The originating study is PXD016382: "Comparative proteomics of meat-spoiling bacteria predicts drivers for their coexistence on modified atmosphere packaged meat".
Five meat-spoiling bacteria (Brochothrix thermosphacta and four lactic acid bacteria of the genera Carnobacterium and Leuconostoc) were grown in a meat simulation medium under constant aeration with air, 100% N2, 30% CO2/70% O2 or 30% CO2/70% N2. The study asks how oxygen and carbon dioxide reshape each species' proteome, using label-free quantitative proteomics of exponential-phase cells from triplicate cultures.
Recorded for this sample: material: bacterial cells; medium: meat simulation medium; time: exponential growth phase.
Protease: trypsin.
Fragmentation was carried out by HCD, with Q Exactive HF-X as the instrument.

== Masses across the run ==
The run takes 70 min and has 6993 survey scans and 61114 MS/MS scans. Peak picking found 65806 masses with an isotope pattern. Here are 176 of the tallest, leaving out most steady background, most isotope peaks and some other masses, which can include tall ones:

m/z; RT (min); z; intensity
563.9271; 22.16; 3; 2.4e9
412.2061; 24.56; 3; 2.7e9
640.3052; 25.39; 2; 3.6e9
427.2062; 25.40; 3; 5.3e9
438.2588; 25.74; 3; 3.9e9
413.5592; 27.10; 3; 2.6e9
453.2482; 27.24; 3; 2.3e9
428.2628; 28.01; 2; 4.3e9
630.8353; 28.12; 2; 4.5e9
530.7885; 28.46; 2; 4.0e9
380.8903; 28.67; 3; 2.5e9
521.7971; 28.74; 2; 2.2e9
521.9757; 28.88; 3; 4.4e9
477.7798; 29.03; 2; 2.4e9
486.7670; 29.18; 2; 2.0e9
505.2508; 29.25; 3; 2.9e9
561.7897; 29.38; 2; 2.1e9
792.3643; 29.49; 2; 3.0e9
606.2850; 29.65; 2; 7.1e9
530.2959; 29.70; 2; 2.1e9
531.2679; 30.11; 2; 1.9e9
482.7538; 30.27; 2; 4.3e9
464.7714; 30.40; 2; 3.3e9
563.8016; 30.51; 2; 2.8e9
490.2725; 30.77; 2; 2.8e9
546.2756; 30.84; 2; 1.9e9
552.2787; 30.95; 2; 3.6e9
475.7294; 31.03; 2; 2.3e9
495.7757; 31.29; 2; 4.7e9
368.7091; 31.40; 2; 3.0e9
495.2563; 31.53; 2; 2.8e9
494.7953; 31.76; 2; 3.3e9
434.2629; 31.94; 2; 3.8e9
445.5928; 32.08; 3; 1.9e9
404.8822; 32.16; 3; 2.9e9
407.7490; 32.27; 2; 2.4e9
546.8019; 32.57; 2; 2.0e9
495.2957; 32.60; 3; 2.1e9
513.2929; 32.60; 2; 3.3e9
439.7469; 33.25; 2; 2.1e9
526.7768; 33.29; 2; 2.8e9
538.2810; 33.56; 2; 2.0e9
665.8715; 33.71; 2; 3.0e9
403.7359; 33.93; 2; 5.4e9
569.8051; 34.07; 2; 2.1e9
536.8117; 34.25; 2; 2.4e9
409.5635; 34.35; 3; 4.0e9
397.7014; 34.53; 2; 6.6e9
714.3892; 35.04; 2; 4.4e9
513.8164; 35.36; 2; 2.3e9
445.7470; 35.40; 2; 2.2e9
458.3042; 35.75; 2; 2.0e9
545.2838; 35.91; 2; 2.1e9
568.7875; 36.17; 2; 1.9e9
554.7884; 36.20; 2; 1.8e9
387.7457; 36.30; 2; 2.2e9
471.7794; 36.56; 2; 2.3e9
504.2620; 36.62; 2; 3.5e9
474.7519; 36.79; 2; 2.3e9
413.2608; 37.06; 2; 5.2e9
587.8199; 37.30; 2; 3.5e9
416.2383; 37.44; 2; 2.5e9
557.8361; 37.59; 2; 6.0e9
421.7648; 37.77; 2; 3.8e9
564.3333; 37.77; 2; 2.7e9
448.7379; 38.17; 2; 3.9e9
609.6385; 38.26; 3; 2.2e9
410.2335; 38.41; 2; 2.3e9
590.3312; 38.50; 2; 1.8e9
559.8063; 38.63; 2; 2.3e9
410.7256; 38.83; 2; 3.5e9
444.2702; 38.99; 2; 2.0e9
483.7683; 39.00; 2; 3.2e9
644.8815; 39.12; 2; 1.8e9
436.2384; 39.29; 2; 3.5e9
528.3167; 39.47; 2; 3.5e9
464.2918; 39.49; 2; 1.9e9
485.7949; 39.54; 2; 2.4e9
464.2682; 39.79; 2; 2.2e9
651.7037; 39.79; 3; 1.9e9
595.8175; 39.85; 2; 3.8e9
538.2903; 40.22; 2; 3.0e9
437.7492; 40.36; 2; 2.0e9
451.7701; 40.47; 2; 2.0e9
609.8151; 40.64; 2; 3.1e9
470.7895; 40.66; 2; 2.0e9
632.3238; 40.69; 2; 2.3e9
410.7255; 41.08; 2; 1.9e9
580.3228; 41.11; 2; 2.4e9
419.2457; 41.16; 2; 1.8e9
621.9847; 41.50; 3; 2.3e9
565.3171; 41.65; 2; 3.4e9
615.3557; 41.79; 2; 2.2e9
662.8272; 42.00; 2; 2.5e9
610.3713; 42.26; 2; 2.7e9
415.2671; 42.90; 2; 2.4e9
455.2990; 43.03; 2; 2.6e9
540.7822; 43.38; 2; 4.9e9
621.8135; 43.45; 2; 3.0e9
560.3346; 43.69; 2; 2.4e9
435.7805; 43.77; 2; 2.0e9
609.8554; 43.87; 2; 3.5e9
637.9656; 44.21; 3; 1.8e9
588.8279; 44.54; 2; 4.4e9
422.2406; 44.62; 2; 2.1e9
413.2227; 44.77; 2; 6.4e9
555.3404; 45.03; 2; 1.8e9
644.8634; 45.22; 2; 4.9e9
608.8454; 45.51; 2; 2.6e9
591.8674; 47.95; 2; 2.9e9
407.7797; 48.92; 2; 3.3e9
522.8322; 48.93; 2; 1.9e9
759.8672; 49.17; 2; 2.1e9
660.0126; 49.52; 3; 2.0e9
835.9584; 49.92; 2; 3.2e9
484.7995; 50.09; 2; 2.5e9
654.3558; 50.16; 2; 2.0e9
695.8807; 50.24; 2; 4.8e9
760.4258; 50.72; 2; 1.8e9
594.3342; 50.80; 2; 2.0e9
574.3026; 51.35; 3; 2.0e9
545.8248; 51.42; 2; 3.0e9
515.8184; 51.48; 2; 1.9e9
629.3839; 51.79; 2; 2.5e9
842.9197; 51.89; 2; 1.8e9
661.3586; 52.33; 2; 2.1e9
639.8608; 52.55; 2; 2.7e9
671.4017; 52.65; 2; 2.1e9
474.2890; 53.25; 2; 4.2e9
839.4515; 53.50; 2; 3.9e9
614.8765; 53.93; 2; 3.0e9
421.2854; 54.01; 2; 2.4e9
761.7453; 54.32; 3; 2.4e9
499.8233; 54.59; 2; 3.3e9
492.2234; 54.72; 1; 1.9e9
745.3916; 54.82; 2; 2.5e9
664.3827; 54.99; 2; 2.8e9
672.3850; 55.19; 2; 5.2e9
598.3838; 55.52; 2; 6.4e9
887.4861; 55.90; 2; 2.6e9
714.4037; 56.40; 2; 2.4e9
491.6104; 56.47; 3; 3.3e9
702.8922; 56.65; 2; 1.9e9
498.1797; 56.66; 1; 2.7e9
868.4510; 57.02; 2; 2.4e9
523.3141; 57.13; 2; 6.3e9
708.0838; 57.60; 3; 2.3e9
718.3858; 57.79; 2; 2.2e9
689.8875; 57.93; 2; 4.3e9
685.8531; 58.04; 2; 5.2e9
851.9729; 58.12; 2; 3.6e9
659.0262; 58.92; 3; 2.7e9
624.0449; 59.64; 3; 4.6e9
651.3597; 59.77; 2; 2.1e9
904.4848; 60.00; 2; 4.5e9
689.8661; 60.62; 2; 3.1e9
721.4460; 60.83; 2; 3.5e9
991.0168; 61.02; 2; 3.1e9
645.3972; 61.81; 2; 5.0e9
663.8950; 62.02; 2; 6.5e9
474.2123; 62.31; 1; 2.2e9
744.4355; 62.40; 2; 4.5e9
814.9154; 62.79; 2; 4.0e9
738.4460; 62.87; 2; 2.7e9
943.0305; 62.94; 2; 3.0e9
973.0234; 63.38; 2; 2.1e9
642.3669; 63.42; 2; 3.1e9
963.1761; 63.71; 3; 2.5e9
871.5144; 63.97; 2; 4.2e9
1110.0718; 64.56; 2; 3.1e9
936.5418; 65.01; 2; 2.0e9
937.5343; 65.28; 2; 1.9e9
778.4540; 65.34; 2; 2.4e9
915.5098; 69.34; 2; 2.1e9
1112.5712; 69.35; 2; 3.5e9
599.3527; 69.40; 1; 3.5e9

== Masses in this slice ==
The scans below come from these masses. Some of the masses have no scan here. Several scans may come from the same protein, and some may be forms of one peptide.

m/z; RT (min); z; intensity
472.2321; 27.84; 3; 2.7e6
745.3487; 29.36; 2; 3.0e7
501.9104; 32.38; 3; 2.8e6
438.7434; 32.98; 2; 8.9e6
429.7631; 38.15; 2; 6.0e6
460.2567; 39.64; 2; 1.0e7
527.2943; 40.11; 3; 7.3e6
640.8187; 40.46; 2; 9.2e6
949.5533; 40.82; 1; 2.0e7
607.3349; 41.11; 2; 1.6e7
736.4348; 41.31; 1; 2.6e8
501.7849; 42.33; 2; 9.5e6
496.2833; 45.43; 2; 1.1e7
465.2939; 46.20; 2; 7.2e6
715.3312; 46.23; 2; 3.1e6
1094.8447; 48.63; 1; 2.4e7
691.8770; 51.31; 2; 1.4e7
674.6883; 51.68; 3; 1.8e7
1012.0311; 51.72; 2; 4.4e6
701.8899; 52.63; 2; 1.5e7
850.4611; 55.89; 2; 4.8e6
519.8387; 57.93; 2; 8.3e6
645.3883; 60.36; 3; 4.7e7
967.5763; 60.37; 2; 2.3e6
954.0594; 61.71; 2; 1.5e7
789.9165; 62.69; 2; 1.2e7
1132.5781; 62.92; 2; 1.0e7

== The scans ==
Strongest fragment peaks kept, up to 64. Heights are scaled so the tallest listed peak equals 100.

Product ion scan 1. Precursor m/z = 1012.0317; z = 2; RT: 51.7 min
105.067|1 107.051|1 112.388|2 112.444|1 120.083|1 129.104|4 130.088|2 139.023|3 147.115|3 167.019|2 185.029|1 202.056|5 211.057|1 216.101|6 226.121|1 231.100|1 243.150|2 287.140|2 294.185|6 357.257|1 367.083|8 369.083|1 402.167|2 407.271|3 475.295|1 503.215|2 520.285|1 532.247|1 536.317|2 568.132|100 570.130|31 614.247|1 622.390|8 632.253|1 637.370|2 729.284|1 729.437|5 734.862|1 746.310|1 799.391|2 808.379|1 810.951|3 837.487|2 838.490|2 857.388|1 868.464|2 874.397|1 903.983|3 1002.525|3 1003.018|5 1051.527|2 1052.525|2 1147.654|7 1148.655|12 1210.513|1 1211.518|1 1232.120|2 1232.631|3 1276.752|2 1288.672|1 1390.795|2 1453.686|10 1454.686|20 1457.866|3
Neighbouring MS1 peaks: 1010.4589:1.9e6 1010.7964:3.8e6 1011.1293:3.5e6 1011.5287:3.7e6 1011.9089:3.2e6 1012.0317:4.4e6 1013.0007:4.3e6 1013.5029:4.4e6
Labelled peaks: 120.083 (F immonium), 129.104 (y1-H2O), 130.088 (y1-NH3), 147.115 (y1), 216.101 (b2), 287.140 (b3), 294.185 (y2), 402.167 (b4), 407.271 (y3), 503.215 (b5), 536.317 (y4), 614.247 (b6-H2O), 632.253 (b6), 637.370 (y5), 729.284 (b7-NH3), 734.862 (b14-H2O²⁺), 746.310 (b7), 799.391 (b15-H2O²⁺), 808.379 (b15²⁺), 810.951 (y14²⁺), 837.487 (y7), 838.490 (y7 13C), 857.388 (b8-NH3), 868.464 (y15²⁺), 874.397 (b8), 903.983 (y16²⁺), 1002.525 (precursor-H2O²⁺), 1003.018 (precursor-NH3²⁺), 1148.655 (y10), 1276.752 (y11), 1390.795 (y12)
Candidate peptides:
#1 SQADTENKPN(+0.98)VSLTELFK selected as M+1 (confidence 0.50)
#2 SQADTENKPNVSLTELFK selected as M+2 (confidence 0.40)
Either deamidation, or the instrument picked a heavier isotope.

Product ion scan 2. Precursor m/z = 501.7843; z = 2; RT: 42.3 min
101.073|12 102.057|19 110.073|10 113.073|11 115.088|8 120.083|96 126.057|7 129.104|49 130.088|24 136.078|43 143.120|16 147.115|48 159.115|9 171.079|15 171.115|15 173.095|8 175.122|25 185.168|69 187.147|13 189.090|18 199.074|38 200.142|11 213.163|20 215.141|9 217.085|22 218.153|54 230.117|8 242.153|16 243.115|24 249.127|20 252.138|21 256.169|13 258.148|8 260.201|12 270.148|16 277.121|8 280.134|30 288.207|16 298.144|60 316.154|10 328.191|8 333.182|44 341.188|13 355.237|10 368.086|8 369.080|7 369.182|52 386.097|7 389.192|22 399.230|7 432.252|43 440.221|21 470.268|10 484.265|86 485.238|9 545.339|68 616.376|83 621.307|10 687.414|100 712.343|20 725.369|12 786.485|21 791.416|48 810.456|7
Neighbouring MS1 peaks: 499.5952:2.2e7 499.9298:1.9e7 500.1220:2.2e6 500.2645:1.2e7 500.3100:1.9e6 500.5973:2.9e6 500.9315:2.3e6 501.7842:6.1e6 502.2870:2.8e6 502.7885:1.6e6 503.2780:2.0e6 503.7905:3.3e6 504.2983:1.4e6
Labelled peaks: 102.057 (a1), 129.104 (y1-H2O), 130.088 (y1-NH3), 143.120 (int(VA-CO)), 147.115 (y1), 171.115 (int(VA)), 185.168 (int(LV-CO)), 189.090 (a2), 199.074 (b2-H2O), 200.142 (y2-H2O), 213.163 (int(LV)), 217.085 (b2), 218.153 (y2), 242.153 (int(VAA)), 256.169 (int(AAL)), 258.148 (int(SVA)), 298.144 (b3-H2O), 316.154 (b3), 328.191 (int(LVD)), 333.182 (y3), 355.237 (int(VAAL)), 369.182 (b4-H2O), 399.230 (int(ALVD)), 432.252 (y4), 440.221 (b5-H2O), 545.339 (y5), 616.376 (y6), 687.414 (y7), 786.485 (y8)
Candidate peptides:
#1 ESVAALVDAK (confidence 0.99)

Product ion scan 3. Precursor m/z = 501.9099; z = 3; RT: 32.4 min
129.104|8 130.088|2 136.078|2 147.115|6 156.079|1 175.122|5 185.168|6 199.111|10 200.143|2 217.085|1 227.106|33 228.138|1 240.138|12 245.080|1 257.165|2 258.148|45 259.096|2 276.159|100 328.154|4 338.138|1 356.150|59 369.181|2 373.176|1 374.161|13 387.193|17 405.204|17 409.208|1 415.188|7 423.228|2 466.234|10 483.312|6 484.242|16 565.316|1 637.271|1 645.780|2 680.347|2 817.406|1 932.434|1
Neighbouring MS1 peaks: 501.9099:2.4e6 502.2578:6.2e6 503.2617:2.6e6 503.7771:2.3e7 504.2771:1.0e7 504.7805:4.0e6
Labelled peaks: none
Candidate peptides: not identified

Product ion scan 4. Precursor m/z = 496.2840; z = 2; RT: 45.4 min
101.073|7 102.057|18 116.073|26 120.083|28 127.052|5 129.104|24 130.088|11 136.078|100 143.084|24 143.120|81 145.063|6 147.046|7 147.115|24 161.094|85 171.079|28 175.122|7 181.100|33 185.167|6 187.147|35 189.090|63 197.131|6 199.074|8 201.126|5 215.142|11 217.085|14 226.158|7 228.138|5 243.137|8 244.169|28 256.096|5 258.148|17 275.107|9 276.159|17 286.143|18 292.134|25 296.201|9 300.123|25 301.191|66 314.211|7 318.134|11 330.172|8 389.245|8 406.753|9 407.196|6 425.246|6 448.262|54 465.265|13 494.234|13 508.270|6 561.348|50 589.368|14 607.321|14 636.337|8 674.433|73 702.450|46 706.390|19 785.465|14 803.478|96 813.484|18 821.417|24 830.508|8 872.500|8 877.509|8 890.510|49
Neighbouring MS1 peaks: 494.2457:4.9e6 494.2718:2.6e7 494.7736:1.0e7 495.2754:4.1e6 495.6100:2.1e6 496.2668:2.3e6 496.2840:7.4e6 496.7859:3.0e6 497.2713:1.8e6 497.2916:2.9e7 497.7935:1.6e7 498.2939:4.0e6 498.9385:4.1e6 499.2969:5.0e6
Labelled peaks: 102.057 (E immonium), 120.083 (F immonium), 129.104 (y1-H2O), 130.088 (y1-NH3), 147.115 (y1), 161.094 (a2), 171.079 (b2-H2O), 189.090 (b2), 199.074 (int(SE-H2O)), 215.142 (int(EL-CO)), 217.085 (int(SE)), 226.158 (y2-H2O), 243.137 (int(EL)), 244.169 (y2), 300.123 (b3-H2O), 301.191 (y3), 318.134 (b3), 330.172 (int(SEL)), 448.262 (y4), 561.348 (y5), 674.433 (y6), 785.465 (y7-H2O), 803.478 (y7), 872.500 (y8-H2O), 890.510 (y8)
Candidate peptides:
#1 TSELLFGPK (confidence 0.99)

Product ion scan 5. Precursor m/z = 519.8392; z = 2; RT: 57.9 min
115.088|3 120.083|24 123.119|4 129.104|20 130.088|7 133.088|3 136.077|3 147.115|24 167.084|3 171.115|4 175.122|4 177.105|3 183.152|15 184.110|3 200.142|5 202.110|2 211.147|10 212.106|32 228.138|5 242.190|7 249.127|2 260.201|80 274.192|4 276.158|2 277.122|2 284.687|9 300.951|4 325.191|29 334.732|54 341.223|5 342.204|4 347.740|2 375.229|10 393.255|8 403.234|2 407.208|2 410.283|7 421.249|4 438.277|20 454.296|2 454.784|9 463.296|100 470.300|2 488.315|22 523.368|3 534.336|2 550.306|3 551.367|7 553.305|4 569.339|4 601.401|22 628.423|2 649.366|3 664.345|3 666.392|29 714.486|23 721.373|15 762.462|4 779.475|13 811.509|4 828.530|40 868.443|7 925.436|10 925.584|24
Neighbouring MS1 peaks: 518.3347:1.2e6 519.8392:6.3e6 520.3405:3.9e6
Labelled peaks: 129.104 (y1-H2O), 130.088 (y1-NH3), 147.115 (y1), 183.152 (a2), 184.110 (int(PN-CO)), 200.142 (int(NL-CO)), 211.147 (b2), 212.106 (int(PN)), 228.138 (int(NL)), 242.190 (y2-H2O), 260.201 (y2), 325.191 (b3), 341.223 (int(NLI)), 342.204 (int(ILD)), 375.229 (y3), 410.283 (a4), 421.249 (b4-NH3), 438.277 (b4), 454.784 (y8-NH3²⁺), 463.296 (y8²⁺), 470.300 (y4-H2O), 488.315 (y4), 523.368 (a5), 534.336 (b5-NH3), 551.367 (b5), 601.401 (y5), 666.392 (int(PNLILD)), 714.486 (y6), 779.475 (b7), 811.509 (y7-NH3), 828.530 (y7), 925.584 (y8)
Candidate peptides:
#1 IPNLILDLK (confidence 0.99)

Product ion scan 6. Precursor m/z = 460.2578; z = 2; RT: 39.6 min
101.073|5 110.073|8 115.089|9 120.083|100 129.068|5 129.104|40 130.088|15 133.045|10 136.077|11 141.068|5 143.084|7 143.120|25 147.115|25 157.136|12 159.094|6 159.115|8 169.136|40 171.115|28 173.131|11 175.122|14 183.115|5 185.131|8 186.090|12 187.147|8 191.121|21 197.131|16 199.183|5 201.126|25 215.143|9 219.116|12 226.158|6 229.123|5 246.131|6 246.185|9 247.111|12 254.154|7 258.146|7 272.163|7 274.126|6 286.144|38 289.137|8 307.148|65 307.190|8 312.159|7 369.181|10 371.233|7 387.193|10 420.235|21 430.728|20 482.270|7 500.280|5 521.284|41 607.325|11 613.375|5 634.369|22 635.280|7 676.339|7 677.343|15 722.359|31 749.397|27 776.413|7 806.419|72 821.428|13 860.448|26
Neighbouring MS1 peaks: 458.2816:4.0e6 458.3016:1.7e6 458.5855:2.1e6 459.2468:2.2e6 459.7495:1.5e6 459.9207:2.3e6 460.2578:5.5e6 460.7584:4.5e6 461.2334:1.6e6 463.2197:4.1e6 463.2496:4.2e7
Labelled peaks: 129.104 (y1-H2O), 130.088 (y1-NH3), 133.045 (C(cam) immonium), 143.120 (a2), 147.115 (y1), 171.115 (b2), 258.146 (a3), 286.144 (b3), 289.137 (y2-H2O), 307.148 (y2), 387.193 (int(GDIT)), 420.235 (y3), 482.270 (b5-H2O), 500.280 (b5), 521.284 (y4), 634.369 (y5), 749.397 (y6), 806.419 (y7)
Candidate peptides:
#1 LGDITLC(+57.02)K (confidence 0.99)

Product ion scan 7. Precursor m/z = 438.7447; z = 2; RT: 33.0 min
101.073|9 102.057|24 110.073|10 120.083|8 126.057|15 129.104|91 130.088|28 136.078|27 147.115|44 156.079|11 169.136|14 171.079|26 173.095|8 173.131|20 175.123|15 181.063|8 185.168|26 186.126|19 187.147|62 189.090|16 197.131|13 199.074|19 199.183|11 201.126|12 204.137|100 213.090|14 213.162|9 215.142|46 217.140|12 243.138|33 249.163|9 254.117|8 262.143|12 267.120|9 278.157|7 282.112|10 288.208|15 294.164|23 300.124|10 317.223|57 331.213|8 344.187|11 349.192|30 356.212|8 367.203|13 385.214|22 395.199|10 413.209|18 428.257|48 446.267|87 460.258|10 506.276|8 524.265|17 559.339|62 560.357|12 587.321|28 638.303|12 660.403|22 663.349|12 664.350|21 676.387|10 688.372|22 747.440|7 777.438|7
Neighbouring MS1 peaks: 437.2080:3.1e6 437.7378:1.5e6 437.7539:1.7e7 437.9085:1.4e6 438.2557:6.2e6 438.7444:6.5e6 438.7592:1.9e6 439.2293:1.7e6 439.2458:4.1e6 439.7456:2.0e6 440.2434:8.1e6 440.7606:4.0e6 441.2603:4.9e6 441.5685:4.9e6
Labelled peaks: 102.057 (a1), 129.104 (y1-H2O), 130.088 (y1-NH3), 147.115 (y1), 186.126 (y2-H2O), 189.090 (a2), 199.074 (b2-H2O), 204.137 (y2), 300.124 (b3-H2O), 317.223 (y3), 344.187 (int(TIE)), 413.209 (b4-H2O), 428.257 (y4-H2O), 446.267 (y4), 660.403 (y6), 747.440 (y7)
Candidate peptides:
#1 ESTIEIGK (confidence 0.99)

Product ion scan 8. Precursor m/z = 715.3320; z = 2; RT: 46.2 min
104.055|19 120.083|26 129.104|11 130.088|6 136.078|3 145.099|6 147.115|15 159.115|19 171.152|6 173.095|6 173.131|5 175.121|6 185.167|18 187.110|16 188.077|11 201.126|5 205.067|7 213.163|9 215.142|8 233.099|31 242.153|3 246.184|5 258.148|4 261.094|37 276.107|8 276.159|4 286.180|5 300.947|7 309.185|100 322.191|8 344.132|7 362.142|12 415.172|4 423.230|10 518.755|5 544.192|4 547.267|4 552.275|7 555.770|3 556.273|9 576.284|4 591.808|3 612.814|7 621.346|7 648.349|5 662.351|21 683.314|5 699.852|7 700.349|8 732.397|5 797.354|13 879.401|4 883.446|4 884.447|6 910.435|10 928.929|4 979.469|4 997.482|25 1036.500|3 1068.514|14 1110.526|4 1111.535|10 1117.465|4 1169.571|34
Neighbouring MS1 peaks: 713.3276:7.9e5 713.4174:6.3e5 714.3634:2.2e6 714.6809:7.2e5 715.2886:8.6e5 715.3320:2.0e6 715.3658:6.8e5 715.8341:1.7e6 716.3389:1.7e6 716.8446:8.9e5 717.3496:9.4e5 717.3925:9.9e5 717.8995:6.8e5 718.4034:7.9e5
Labelled peaks: 104.055 (M immonium), 120.083 (F immonium), 129.104 (y1-H2O), 130.088 (y1-NH3), 145.099 (int(TA-CO)), 147.115 (y1), 173.095 (int(TA)), 173.131 (int(SL-CO)), 201.126 (int(SL)), 233.099 (a2), 258.148 (y2-H2O), 261.094 (b2), 276.159 (y2), 344.132 (b3-H2O), 362.142 (b3), 415.172 (b4-H2O), 423.230 (y3), 552.275 (y4), 576.284 (y10-H2O²⁺), 683.314 (y5), 797.354 (y6), 910.435 (y7), 979.469 (y8-H2O), 997.482 (y8), 1068.514 (y9), 1169.571 (y10)
Candidate peptides:
#1 METASLNMEFEK (confidence 0.99)

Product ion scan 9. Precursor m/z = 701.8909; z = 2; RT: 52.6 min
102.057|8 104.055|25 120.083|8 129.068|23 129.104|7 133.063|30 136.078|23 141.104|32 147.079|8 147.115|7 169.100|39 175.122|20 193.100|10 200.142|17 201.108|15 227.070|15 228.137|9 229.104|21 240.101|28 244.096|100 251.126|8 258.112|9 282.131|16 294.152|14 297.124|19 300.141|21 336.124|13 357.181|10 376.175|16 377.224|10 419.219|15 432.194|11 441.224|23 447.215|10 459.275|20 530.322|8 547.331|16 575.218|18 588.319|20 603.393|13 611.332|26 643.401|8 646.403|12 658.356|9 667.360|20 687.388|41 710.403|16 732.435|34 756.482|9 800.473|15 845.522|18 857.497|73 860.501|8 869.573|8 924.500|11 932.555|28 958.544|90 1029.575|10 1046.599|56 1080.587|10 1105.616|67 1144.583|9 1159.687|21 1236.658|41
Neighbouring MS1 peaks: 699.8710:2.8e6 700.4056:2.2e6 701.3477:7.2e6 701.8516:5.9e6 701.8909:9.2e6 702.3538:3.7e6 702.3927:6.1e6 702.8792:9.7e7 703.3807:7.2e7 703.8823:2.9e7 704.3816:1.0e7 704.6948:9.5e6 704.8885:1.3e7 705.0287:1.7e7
Labelled peaks: 102.057 (E immonium), 175.122 (y1), 227.070 (b2-NH3), 244.096 (b2), 357.181 (b3), 603.393 (y5), 732.435 (y6), 845.522 (y7), 932.555 (y8), 1029.575 (y9-NH3), 1046.599 (y9), 1159.687 (y10)
Candidate peptides:
#1 DQINSIETTLIR (confidence 0.99)
Looks chimeric with: APMFTGIVEGVGAR (2+, m/z 702.88): 169.100 (b2), 300.141 (b3), 447.215 (b4), 459.275 (y5), 588.319 (y6), 687.388 (y7), 800.473 (y8), 857.497 (y9), 958.544 (y10), 1105.616 (y11), 1236.658 (y12)

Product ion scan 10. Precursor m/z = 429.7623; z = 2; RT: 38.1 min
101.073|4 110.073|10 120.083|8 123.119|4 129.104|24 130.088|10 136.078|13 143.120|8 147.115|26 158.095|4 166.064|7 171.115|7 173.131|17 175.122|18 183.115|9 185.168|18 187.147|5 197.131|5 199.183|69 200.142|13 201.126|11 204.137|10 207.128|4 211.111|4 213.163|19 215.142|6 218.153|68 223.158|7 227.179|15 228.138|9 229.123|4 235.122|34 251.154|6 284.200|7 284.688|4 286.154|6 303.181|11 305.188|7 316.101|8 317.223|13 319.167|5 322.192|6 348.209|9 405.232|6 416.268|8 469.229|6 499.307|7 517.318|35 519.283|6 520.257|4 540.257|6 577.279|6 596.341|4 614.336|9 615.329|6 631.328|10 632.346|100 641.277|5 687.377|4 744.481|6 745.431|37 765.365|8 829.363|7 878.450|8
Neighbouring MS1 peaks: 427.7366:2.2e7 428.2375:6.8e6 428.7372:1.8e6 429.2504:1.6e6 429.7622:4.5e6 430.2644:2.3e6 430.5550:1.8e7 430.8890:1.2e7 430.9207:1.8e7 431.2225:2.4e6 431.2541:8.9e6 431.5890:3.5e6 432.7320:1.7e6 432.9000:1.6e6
Labelled peaks: 158.095 (y1-NH3), 175.122 (y1), 199.183 (a2), 227.179 (b2), 286.154 (y3-NH3), 303.181 (y3), 416.268 (y4), 499.307 (y5-H2O), 517.318 (y5), 614.336 (y6-H2O), 632.346 (y6), 745.431 (y7)
Candidate peptides:
#1 ILDTLGAR (confidence 0.98)

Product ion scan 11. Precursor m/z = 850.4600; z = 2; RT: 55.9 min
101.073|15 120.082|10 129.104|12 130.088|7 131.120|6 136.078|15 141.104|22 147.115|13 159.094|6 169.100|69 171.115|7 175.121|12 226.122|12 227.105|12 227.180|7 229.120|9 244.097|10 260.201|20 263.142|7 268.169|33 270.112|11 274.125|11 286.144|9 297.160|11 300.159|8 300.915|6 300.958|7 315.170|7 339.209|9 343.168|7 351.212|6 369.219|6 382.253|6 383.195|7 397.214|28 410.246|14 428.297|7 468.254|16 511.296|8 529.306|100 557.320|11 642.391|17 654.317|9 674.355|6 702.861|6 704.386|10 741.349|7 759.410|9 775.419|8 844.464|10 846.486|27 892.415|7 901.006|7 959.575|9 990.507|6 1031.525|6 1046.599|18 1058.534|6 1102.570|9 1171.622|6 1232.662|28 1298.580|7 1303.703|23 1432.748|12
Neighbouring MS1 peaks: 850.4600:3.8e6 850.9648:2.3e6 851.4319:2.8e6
Labelled peaks: none
Candidate peptides: unidentified

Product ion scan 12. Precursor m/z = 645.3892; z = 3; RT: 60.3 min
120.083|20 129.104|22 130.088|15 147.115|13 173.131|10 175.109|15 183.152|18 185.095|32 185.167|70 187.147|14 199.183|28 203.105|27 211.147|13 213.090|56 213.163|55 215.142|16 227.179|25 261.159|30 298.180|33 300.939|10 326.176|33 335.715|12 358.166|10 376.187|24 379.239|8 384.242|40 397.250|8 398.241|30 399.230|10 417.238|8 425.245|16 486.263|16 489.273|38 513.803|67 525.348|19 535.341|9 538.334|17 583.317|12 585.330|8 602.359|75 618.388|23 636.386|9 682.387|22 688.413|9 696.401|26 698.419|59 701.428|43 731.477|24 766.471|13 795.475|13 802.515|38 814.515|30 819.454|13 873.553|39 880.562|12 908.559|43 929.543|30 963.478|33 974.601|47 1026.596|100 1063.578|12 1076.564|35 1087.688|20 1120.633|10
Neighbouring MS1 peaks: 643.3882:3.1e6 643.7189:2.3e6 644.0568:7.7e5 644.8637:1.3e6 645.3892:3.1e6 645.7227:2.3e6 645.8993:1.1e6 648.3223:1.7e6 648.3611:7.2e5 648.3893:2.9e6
Labelled peaks: 129.104 (y1-H2O), 130.088 (y1-NH3), 147.115 (y1), 183.152 (int(LP-CO)), 185.095 (int(PD-CO)), 185.167 (a2), 199.183 (int(LI-CO)), 211.147 (int(LP)), 213.090 (int(PD)), 213.163 (b2), 227.179 (int(LI)), 261.159 (y3), 326.176 (int(LPD)), 358.166 (int(DEL)), 376.187 (y4), 398.241 (b7²⁺), 399.230 (int(LIDG)), 425.245 (int(PDLV)), 486.263 (int(LKDE)), 489.273 (y5), 513.803 (y10²⁺), 538.334 (int(PDLVL)), 585.330 (b5), 602.359 (y6), 698.419 (b6), 701.428 (y7), 795.475 (b7), 814.515 (y8), 880.562 (a8), 908.559 (b8), 929.543 (y9), 1026.596 (y10), 1120.633 (b10)
Candidate peptides:
#1 VLKDELPLPDLVLIDGGK (confidence 0.99)
Looks chimeric with: TTLTAAITSVLAK (2+, m/z 645.40): 203.105 (b2), 417.238 (b4), 618.388 (y6), 731.477 (y7), 802.515 (y8), 873.553 (y9), 974.601 (y10), 1087.688 (y11)

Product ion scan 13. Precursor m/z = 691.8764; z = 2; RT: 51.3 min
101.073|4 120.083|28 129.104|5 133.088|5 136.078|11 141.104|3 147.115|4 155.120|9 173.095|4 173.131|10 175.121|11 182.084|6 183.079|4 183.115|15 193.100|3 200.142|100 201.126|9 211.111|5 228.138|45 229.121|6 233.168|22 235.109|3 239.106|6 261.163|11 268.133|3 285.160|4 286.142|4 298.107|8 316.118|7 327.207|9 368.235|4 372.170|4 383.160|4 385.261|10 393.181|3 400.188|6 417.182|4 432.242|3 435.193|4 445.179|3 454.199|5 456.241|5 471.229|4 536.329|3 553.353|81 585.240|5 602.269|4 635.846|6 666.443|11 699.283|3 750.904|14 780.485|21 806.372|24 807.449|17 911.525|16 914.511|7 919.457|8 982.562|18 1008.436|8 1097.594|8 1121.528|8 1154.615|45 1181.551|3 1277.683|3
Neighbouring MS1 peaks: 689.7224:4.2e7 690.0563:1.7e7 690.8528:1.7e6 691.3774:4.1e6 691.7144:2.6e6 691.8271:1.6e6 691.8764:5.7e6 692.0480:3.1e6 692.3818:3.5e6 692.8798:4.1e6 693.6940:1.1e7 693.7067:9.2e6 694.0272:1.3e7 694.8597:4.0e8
Labelled peaks: 175.121 (y1), 200.142 (a2), 211.111 (b2-NH3), 228.138 (b2), 268.133 (b3-NH3), 285.160 (b3), 286.142 (int(LGD)), 368.235 (y3-NH3), 383.160 (b4-NH3), 385.261 (y3), 400.188 (b4), 454.199 (b5-NH3), 471.229 (b5), 536.329 (y5-NH3), 553.353 (y5), 585.240 (b6-NH3), 602.269 (b6), 666.443 (y6), 699.283 (b7-NH3), 780.485 (y7), 911.525 (y8), 982.562 (y9), 1097.594 (y10), 1154.615 (y11)
Candidate peptides:
#1 NLGDAMNIPAPIR selected as M+1 (confidence 0.99)

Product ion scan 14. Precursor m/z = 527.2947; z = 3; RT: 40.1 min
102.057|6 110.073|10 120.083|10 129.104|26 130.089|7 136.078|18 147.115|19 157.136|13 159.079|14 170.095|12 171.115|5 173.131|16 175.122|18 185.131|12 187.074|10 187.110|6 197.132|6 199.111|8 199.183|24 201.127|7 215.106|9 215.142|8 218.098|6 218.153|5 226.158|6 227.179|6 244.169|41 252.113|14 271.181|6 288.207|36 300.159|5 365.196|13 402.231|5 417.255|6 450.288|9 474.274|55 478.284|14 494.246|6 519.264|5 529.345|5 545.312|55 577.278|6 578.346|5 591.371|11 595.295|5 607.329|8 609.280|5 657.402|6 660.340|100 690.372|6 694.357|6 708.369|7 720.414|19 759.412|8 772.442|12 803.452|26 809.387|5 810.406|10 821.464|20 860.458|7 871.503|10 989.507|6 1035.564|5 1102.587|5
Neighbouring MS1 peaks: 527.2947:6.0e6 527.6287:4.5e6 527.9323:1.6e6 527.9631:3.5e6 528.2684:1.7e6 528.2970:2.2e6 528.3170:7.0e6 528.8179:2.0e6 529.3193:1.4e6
Labelled peaks: 102.057 (E immonium), 110.073 (H immonium), 159.079 (int(DA-CO)), 173.131 (int(TV-CO)), 175.122 (y1), 187.074 (int(DA)), 187.110 (int(VD-CO)), 199.183 (a2), 201.127 (int(TV)), 215.106 (int(VD)), 227.179 (b2), 252.113 (int(NH)), 271.181 (y2-NH3), 288.207 (y2), 300.159 (int(GEI)), 365.196 (int(INH)), 402.231 (b7-H2O²⁺), 417.255 (y3), 450.288 (a4), 474.274 (y4), 478.284 (b4), 494.246 (int(NHLE)), 545.312 (y5), 591.371 (b5), 660.340 (y6), 720.414 (b6), 759.412 (y7), 803.452 (b7-H2O), 821.464 (b7), 860.458 (y8), 989.507 (y9), 1035.564 (b9), 1102.587 (y10)
Candidate peptides:
#1 IINHLETVDAGEIR (confidence 0.99)

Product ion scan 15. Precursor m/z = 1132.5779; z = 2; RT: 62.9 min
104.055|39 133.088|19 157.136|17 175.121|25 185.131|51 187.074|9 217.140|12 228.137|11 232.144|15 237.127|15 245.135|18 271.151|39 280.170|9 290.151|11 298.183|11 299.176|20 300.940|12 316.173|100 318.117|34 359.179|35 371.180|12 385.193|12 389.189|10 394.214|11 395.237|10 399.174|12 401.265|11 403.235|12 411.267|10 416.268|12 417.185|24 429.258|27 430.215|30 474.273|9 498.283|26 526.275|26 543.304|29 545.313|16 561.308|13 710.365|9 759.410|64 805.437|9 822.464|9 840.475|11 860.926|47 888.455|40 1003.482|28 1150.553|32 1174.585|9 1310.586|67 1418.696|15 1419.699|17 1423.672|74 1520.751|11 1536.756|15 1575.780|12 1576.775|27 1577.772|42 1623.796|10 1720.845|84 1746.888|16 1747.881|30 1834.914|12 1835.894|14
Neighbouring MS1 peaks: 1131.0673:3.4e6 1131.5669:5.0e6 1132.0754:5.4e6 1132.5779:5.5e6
Labelled peaks: 104.055 (M immonium), 157.136 (a2), 175.121 (y1), 185.131 (b2), 217.140 (int(LM-CO)), 228.137 (int(LN)), 245.135 (int(LM)), 280.170 (int(PSI-H2O)), 290.151 (y2), 298.183 (int(PSI)), 316.173 (b3), 359.179 (int(MLN)), 401.265 (a4), 403.235 (y3), 411.267 (int(PSIL)), 429.258 (b4), 474.273 (y4), 526.275 (b5-NH3), 543.304 (b5), 561.308 (y5), 710.365 (b7-NH3), 759.410 (y7), 822.464 (b8-H2O), 840.475 (b8), 860.926 (y15²⁺), 888.455 (y8), 1003.482 (y9), 1150.553 (y10), 1310.586 (y11), 1423.672 (y12), 1536.756 (y13), 1623.796 (y14), 1720.845 (y15)
Candidate peptides:
#1 ALMLNPSILC(+57.02)FDEPTSALDR selected as M+1 (confidence 0.99)

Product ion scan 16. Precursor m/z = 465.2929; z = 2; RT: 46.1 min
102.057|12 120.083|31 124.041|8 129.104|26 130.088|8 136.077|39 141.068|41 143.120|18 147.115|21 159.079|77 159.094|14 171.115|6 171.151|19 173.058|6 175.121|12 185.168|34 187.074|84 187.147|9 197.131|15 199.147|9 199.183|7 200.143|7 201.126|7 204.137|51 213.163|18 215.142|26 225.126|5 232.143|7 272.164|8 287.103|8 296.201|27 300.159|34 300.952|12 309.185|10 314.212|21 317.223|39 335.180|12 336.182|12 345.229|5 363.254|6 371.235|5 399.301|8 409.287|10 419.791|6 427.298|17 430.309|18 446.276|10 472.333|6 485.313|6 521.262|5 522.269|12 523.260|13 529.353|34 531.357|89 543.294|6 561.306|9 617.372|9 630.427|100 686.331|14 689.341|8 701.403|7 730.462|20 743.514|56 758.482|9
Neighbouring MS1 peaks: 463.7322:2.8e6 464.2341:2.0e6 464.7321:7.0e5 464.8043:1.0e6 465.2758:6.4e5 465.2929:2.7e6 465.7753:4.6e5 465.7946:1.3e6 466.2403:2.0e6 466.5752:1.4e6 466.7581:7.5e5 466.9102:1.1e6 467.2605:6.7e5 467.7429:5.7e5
Labelled peaks: 102.057 (E immonium), 129.104 (y1-H2O), 130.088 (y1-NH3), 143.120 (int(IG-CO)), 147.115 (y1), 159.079 (a2), 171.115 (int(IG)), 185.168 (int(IV-CO)), 187.074 (b2), 187.147 (int(TL-CO)), 197.131 (int(TL-H2O)), 201.126 (int(VT)), 204.137 (y2), 213.163 (int(IV)), 215.142 (int(TL)), 272.164 (a3), 296.201 (int(IVT-H2O)), 300.159 (b3), 314.212 (int(IVT)), 317.223 (y3), 363.254 (y7-H2O²⁺), 427.298 (int(IVTL)), 430.309 (y4), 531.357 (y5), 630.427 (y6), 743.514 (y7)
Candidate peptides:
#1 GEIVTLIGK (confidence 0.99)
Looks chimeric with: KMNLSDFDTLGR (3+, m/z 466.24): 175.121 (y1), 232.143 (y2), 345.229 (y3), 446.276 (y4), 561.306 (y5), 689.341 (b6)

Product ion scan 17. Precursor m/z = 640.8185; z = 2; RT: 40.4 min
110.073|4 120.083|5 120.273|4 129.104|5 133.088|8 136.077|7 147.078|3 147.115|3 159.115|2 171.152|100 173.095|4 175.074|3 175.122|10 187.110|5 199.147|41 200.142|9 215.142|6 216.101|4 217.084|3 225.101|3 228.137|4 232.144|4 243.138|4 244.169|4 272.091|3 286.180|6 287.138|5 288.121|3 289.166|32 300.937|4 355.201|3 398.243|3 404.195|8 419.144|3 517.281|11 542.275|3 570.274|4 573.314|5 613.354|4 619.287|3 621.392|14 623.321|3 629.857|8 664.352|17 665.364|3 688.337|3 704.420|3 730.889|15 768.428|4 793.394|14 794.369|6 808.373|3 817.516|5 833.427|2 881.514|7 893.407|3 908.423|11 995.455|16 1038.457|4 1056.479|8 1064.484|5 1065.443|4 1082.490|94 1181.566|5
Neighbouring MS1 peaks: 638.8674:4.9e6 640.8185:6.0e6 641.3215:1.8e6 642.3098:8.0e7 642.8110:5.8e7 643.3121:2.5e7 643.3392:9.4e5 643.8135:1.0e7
Labelled peaks: 120.083 (F immonium), 147.078 (int(SS-CO)), 159.115 (int(VS-CO)), 171.152 (a2), 175.074 (int(SS)), 175.122 (y1), 187.110 (int(VS)), 199.147 (b2), 286.180 (b3), 289.166 (y2), 355.201 (b4-H2O), 404.195 (y3), 419.144 (int(SSDE)), 517.281 (y4), 664.352 (y5), 793.394 (y6), 908.423 (y7), 995.455 (y8), 1064.484 (y9-H2O), 1082.490 (y9), 1181.566 (y10)
Candidate peptides:
#1 VVSSDEFLDNR (confidence 0.99)

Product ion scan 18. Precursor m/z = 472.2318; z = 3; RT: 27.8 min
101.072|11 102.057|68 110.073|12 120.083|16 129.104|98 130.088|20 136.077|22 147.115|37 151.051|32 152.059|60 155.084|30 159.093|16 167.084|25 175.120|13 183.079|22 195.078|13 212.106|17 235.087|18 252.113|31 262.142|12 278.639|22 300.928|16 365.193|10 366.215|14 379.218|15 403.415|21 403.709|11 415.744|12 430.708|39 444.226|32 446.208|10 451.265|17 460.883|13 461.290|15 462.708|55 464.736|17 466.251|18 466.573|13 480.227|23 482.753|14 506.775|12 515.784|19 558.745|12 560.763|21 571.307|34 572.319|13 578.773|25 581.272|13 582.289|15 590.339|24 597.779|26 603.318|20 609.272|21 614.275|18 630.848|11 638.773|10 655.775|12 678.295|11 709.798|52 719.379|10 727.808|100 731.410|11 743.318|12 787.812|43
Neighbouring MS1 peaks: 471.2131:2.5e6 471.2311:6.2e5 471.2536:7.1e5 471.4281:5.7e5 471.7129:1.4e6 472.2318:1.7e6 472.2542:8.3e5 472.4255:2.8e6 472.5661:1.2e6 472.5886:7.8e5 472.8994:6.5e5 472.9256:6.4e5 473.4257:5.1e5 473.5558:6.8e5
Labelled peaks: 102.057 (E immonium), 110.073 (H immonium), 129.104 (y1-H2O), 130.088 (y1-NH3), 147.115 (y1), 159.093 (W immonium), 235.087 (b2-NH3), 252.113 (b2), 365.193 (b3), 403.709 (y6²⁺), 461.290 (y3), 480.227 (b4), 572.319 (y4-H2O), 581.272 (a5), 582.289 (y9²⁺), 590.339 (y4), 609.272 (b5), 678.295 (b6-H2O), 719.379 (y5)
Candidate peptides:
#1 NHLDESEEWKK (confidence 0.99)

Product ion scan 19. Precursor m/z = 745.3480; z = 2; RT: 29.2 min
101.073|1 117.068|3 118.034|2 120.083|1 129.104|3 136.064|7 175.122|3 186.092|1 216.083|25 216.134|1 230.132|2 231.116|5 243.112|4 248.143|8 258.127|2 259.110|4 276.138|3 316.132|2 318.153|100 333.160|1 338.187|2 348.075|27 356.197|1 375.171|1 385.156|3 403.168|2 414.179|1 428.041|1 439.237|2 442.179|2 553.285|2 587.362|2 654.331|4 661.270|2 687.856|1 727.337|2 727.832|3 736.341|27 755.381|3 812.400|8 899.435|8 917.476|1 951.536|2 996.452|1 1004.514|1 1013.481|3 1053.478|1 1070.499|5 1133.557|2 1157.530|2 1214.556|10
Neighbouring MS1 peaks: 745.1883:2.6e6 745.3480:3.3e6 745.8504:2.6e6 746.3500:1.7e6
Labelled peaks: 101.073 (a1), 120.083 (F immonium), 175.122 (y1), 248.143 (a2), 258.127 (b2-H2O), 259.110 (b2-NH3), 276.138 (b2), 316.132 (b3-NH3), 333.160 (b3), 338.187 (y2), 403.168 (b4-NH3), 439.237 (y3), 553.285 (y4), 654.331 (y5), 661.270 (b7-NH3), 736.341 (precursor-H2O²⁺), 755.381 (y6), 812.400 (y7), 899.435 (y8), 996.452 (y9-NH3), 1013.481 (y9), 1053.478 (y10-NH3), 1070.499 (y10), 1157.530 (y11), 1214.556 (y12)
Candidate peptides:
#1 QFGSGNSGTTNTYR (confidence 0.99)

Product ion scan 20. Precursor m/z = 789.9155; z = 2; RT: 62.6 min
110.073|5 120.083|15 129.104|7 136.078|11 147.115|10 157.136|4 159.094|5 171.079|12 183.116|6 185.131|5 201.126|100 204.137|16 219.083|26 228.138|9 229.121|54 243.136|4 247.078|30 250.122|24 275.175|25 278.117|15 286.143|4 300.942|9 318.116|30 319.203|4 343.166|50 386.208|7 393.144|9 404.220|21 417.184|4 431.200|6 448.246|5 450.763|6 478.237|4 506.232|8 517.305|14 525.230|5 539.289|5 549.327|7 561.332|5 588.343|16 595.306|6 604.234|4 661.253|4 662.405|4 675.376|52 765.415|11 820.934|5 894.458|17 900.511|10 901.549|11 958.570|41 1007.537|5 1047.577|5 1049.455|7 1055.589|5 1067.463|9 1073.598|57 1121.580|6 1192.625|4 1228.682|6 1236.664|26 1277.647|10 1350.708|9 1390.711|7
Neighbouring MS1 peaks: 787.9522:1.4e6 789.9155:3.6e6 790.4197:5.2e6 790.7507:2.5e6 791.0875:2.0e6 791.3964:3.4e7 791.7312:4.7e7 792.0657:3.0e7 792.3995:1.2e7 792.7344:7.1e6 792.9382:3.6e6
Labelled peaks: 129.104 (y1-H2O), 136.078 (Y immonium), 147.115 (y1), 157.136 (int(AL-CO)), 185.131 (int(AL)), 201.126 (a2), 204.137 (y2), 228.138 (int(LN)), 229.121 (b2), 243.136 (int(LE)), 250.122 (int(NY-CO)), 275.175 (y3), 278.117 (int(NY)), 286.143 (int(DGL)), 343.166 (b3), 386.208 (y4-H2O), 393.144 (int(NYD)), 404.220 (y4), 478.237 (a4), 506.232 (b4), 517.305 (y5), 588.343 (y6), 604.234 (b5-NH3), 661.253 (b6-NH3), 675.376 (y7), 901.549 (y9), 958.570 (y10), 1055.589 (y11-H2O), 1073.598 (y11), 1236.664 (y12), 1350.708 (y13)
Candidate peptides:
#1 DLNYDGLLSALEAGK (confidence 0.99)

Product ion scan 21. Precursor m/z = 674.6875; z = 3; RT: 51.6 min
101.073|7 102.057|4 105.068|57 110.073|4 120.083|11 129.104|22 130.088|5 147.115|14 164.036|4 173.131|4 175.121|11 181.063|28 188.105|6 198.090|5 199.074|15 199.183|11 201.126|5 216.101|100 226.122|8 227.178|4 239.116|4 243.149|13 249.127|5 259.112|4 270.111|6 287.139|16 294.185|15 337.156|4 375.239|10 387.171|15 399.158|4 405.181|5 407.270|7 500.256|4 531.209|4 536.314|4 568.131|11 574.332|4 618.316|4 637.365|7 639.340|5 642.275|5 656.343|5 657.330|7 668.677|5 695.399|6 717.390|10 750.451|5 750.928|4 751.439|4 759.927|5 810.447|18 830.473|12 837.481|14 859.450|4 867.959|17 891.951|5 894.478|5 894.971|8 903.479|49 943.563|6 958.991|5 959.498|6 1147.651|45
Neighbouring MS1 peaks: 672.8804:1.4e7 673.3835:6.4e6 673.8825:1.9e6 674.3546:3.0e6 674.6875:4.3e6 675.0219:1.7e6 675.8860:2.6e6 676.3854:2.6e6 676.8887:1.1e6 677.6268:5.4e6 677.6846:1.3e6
Labelled peaks: 101.073 (Q immonium), 102.057 (E immonium), 120.083 (F immonium), 129.104 (y1-H2O), 130.088 (y1-NH3), 147.115 (y1), 173.131 (int(SL-CO)), 188.105 (a2), 198.090 (b2-H2O), 199.074 (b2-NH3), 201.126 (int(SL)), 216.101 (b2), 243.149 (int(NK)), 270.111 (b3-NH3), 287.139 (b3), 294.185 (y2), 407.270 (y3), 536.314 (y4), 574.332 (y10²⁺), 637.365 (y5), 668.677 (precursor-NH3³⁺), 695.399 (y12²⁺), 750.451 (y6), 759.927 (y13²⁺), 810.447 (y14²⁺), 837.481 (y7), 859.450 (y15-NH3²⁺), 867.959 (y15²⁺), 894.478 (y16-H2O²⁺), 894.971 (y16-NH3²⁺), 903.479 (y16²⁺), 958.991 (y17-NH3²⁺), 959.498 (y17-NH3²⁺ 13C), 1147.651 (y10)
Candidate peptides:
#1 SQADTENKPNVSLTELFK selected as M+1 (confidence 0.99)

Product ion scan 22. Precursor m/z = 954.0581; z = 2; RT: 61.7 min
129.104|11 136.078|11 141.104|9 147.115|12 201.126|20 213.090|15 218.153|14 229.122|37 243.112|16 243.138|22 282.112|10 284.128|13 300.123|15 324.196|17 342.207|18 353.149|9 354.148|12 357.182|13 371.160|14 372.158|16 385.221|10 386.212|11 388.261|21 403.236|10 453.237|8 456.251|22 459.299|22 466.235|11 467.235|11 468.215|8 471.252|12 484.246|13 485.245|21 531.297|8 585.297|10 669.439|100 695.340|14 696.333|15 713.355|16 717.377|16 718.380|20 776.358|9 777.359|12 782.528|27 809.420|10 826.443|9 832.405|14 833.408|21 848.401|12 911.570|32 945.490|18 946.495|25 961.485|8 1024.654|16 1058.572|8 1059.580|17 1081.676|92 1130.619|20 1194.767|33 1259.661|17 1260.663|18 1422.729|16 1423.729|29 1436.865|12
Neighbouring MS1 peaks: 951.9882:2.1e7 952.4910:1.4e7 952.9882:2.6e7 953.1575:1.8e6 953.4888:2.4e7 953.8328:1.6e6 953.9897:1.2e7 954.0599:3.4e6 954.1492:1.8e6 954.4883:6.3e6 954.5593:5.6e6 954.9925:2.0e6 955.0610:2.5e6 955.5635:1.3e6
Labelled peaks: 129.104 (y1-H2O), 147.115 (y1), 201.126 (a2), 218.153 (y2), 229.122 (b2), 243.112 (int(NQ)), 243.138 (int(LE)), 324.196 (b3-H2O), 342.207 (b3), 354.148 (int(ENQ-H2O)), 357.182 (int(LEN)), 372.158 (int(ENQ)), 388.261 (y4), 453.237 (b4-H2O), 456.251 (int(VLEN)), 459.299 (y5), 471.252 (b4), 485.245 (int(LENQ)), 585.297 (b5), 669.439 (y7), 695.340 (b6-H2O), 696.333 (b6-NH3), 713.355 (b6), 782.528 (y8), 809.420 (b7-NH3), 826.443 (b7), 911.570 (y9), 1024.654 (y10), 1081.676 (y11), 1194.767 (y12), 1436.865 (y14)
Candidate peptides:
#1 EVLENQLGLEIPIAGLAK (confidence 0.99)
Looks chimeric with: APDSLYEAIIDWQQQK (2+, m/z 952.99): 284.128 (b3), 371.160 (b4), 403.236 (y3), 484.246 (b5), 531.297 (y4), 717.377 (y5), 776.358 (b7), 832.405 (y6), 945.490 (y7), 1058.572 (y8)

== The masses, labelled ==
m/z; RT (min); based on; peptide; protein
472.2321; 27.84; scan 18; NHLDESEEWKK; MFS transporter (A0AAW8R845)
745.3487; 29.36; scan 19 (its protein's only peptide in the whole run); QFGSGNSGTTNTYR; plsY (rests on one peptide)
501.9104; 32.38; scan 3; unassigned; -
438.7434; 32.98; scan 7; ESTIEIGK; Polar amino acid ABC transporter ATP-binding protein (A0A7Z8G424)
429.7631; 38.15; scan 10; ILDTLGAR; MFS transporter (A0AAW8R845)
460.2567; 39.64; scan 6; LGDITLC(+57.02)K; Polar amino acid ABC transporter ATP-binding protein (A0A7Z8G424)
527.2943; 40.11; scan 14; IINHLETVDAGEIR; Polar amino acid ABC transporter ATP-binding protein (A0A7Z8G424)
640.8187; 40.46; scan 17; VVSSDEFLDNR; Polar amino acid ABC transporter ATP-binding protein (A0A7Z8G424)
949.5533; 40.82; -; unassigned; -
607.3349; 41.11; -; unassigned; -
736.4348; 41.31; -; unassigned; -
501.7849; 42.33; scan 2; ESVAALVDAK; uvrC
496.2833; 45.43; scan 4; TSELLFGPK; uvrC
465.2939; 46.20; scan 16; GEIVTLIGK; Polar amino acid ABC transporter ATP-binding protein (A0A7Z8G424)
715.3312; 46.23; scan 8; METASLNMEFEK; uvrC
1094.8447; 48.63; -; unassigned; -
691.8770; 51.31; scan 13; NLGDAMNIPAPIR selected as M+1; uvrC
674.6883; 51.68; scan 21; SQADTENKPNVSLTELFK selected as M+1; MFS transporter (A0AAW8R845)
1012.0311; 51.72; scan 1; SQADTENKPN(+0.98)VSLTELFK selected as M+1 (uncertain); MFS transporter (A0AAW8R845)
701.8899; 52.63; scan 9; DQINSIETTLIR; uvrC
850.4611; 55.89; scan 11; unassigned; -
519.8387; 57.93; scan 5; IPNLILDLK; ABC transporter substrate-binding protein/permease (A0AAW8RF56)
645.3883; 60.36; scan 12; VLKDELPLPDLVLIDGGK; uvrC
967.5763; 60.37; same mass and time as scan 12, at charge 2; VLKDELPLPDLVLIDGGK; uvrC
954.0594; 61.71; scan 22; EVLENQLGLEIPIAGLAK; uvrC
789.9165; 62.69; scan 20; DLNYDGLLSALEAGK; ABC transporter substrate-binding protein/permease (A0AAW8RF56)
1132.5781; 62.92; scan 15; ALMLNPSILC(+57.02)FDEPTSALDR selected as M+1; Polar amino acid ABC transporter ATP-binding protein (A0A7Z8G424)

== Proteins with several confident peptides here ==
- Scans 1, 10, 18 and 21: 3 peptides of MFS transporter (MX635_01580, A0AAW8R845). These scans cover residues 190-218 and 283-290 of its 413 residues.
- Scans 2, 4, 8, 9, 12, 13 and 22: 7 peptides of UvrABC system protein C (uvrC, A0A2R8A1T7). These scans cover residues 206-217, 223-234, 315-324, 368-380, 439-456, 464-481 and 487-495 of its 592 residues.
- Scans 5 and 20: 2 peptides of ABC transporter substrate-binding protein/permease (MX635_10480, A0AAW8RF56). These scans cover residues 88-102 and 181-189 of its 491 residues.
- Scans 6, 7, 14, 15, 16 and 17: 6 peptides of Polar amino acid ABC transporter ATP-binding protein (CKN69_11550, A0A7Z8G424). These scans cover residues 28-36, 47-68, 161-188 and 217-227 of its 232 residues.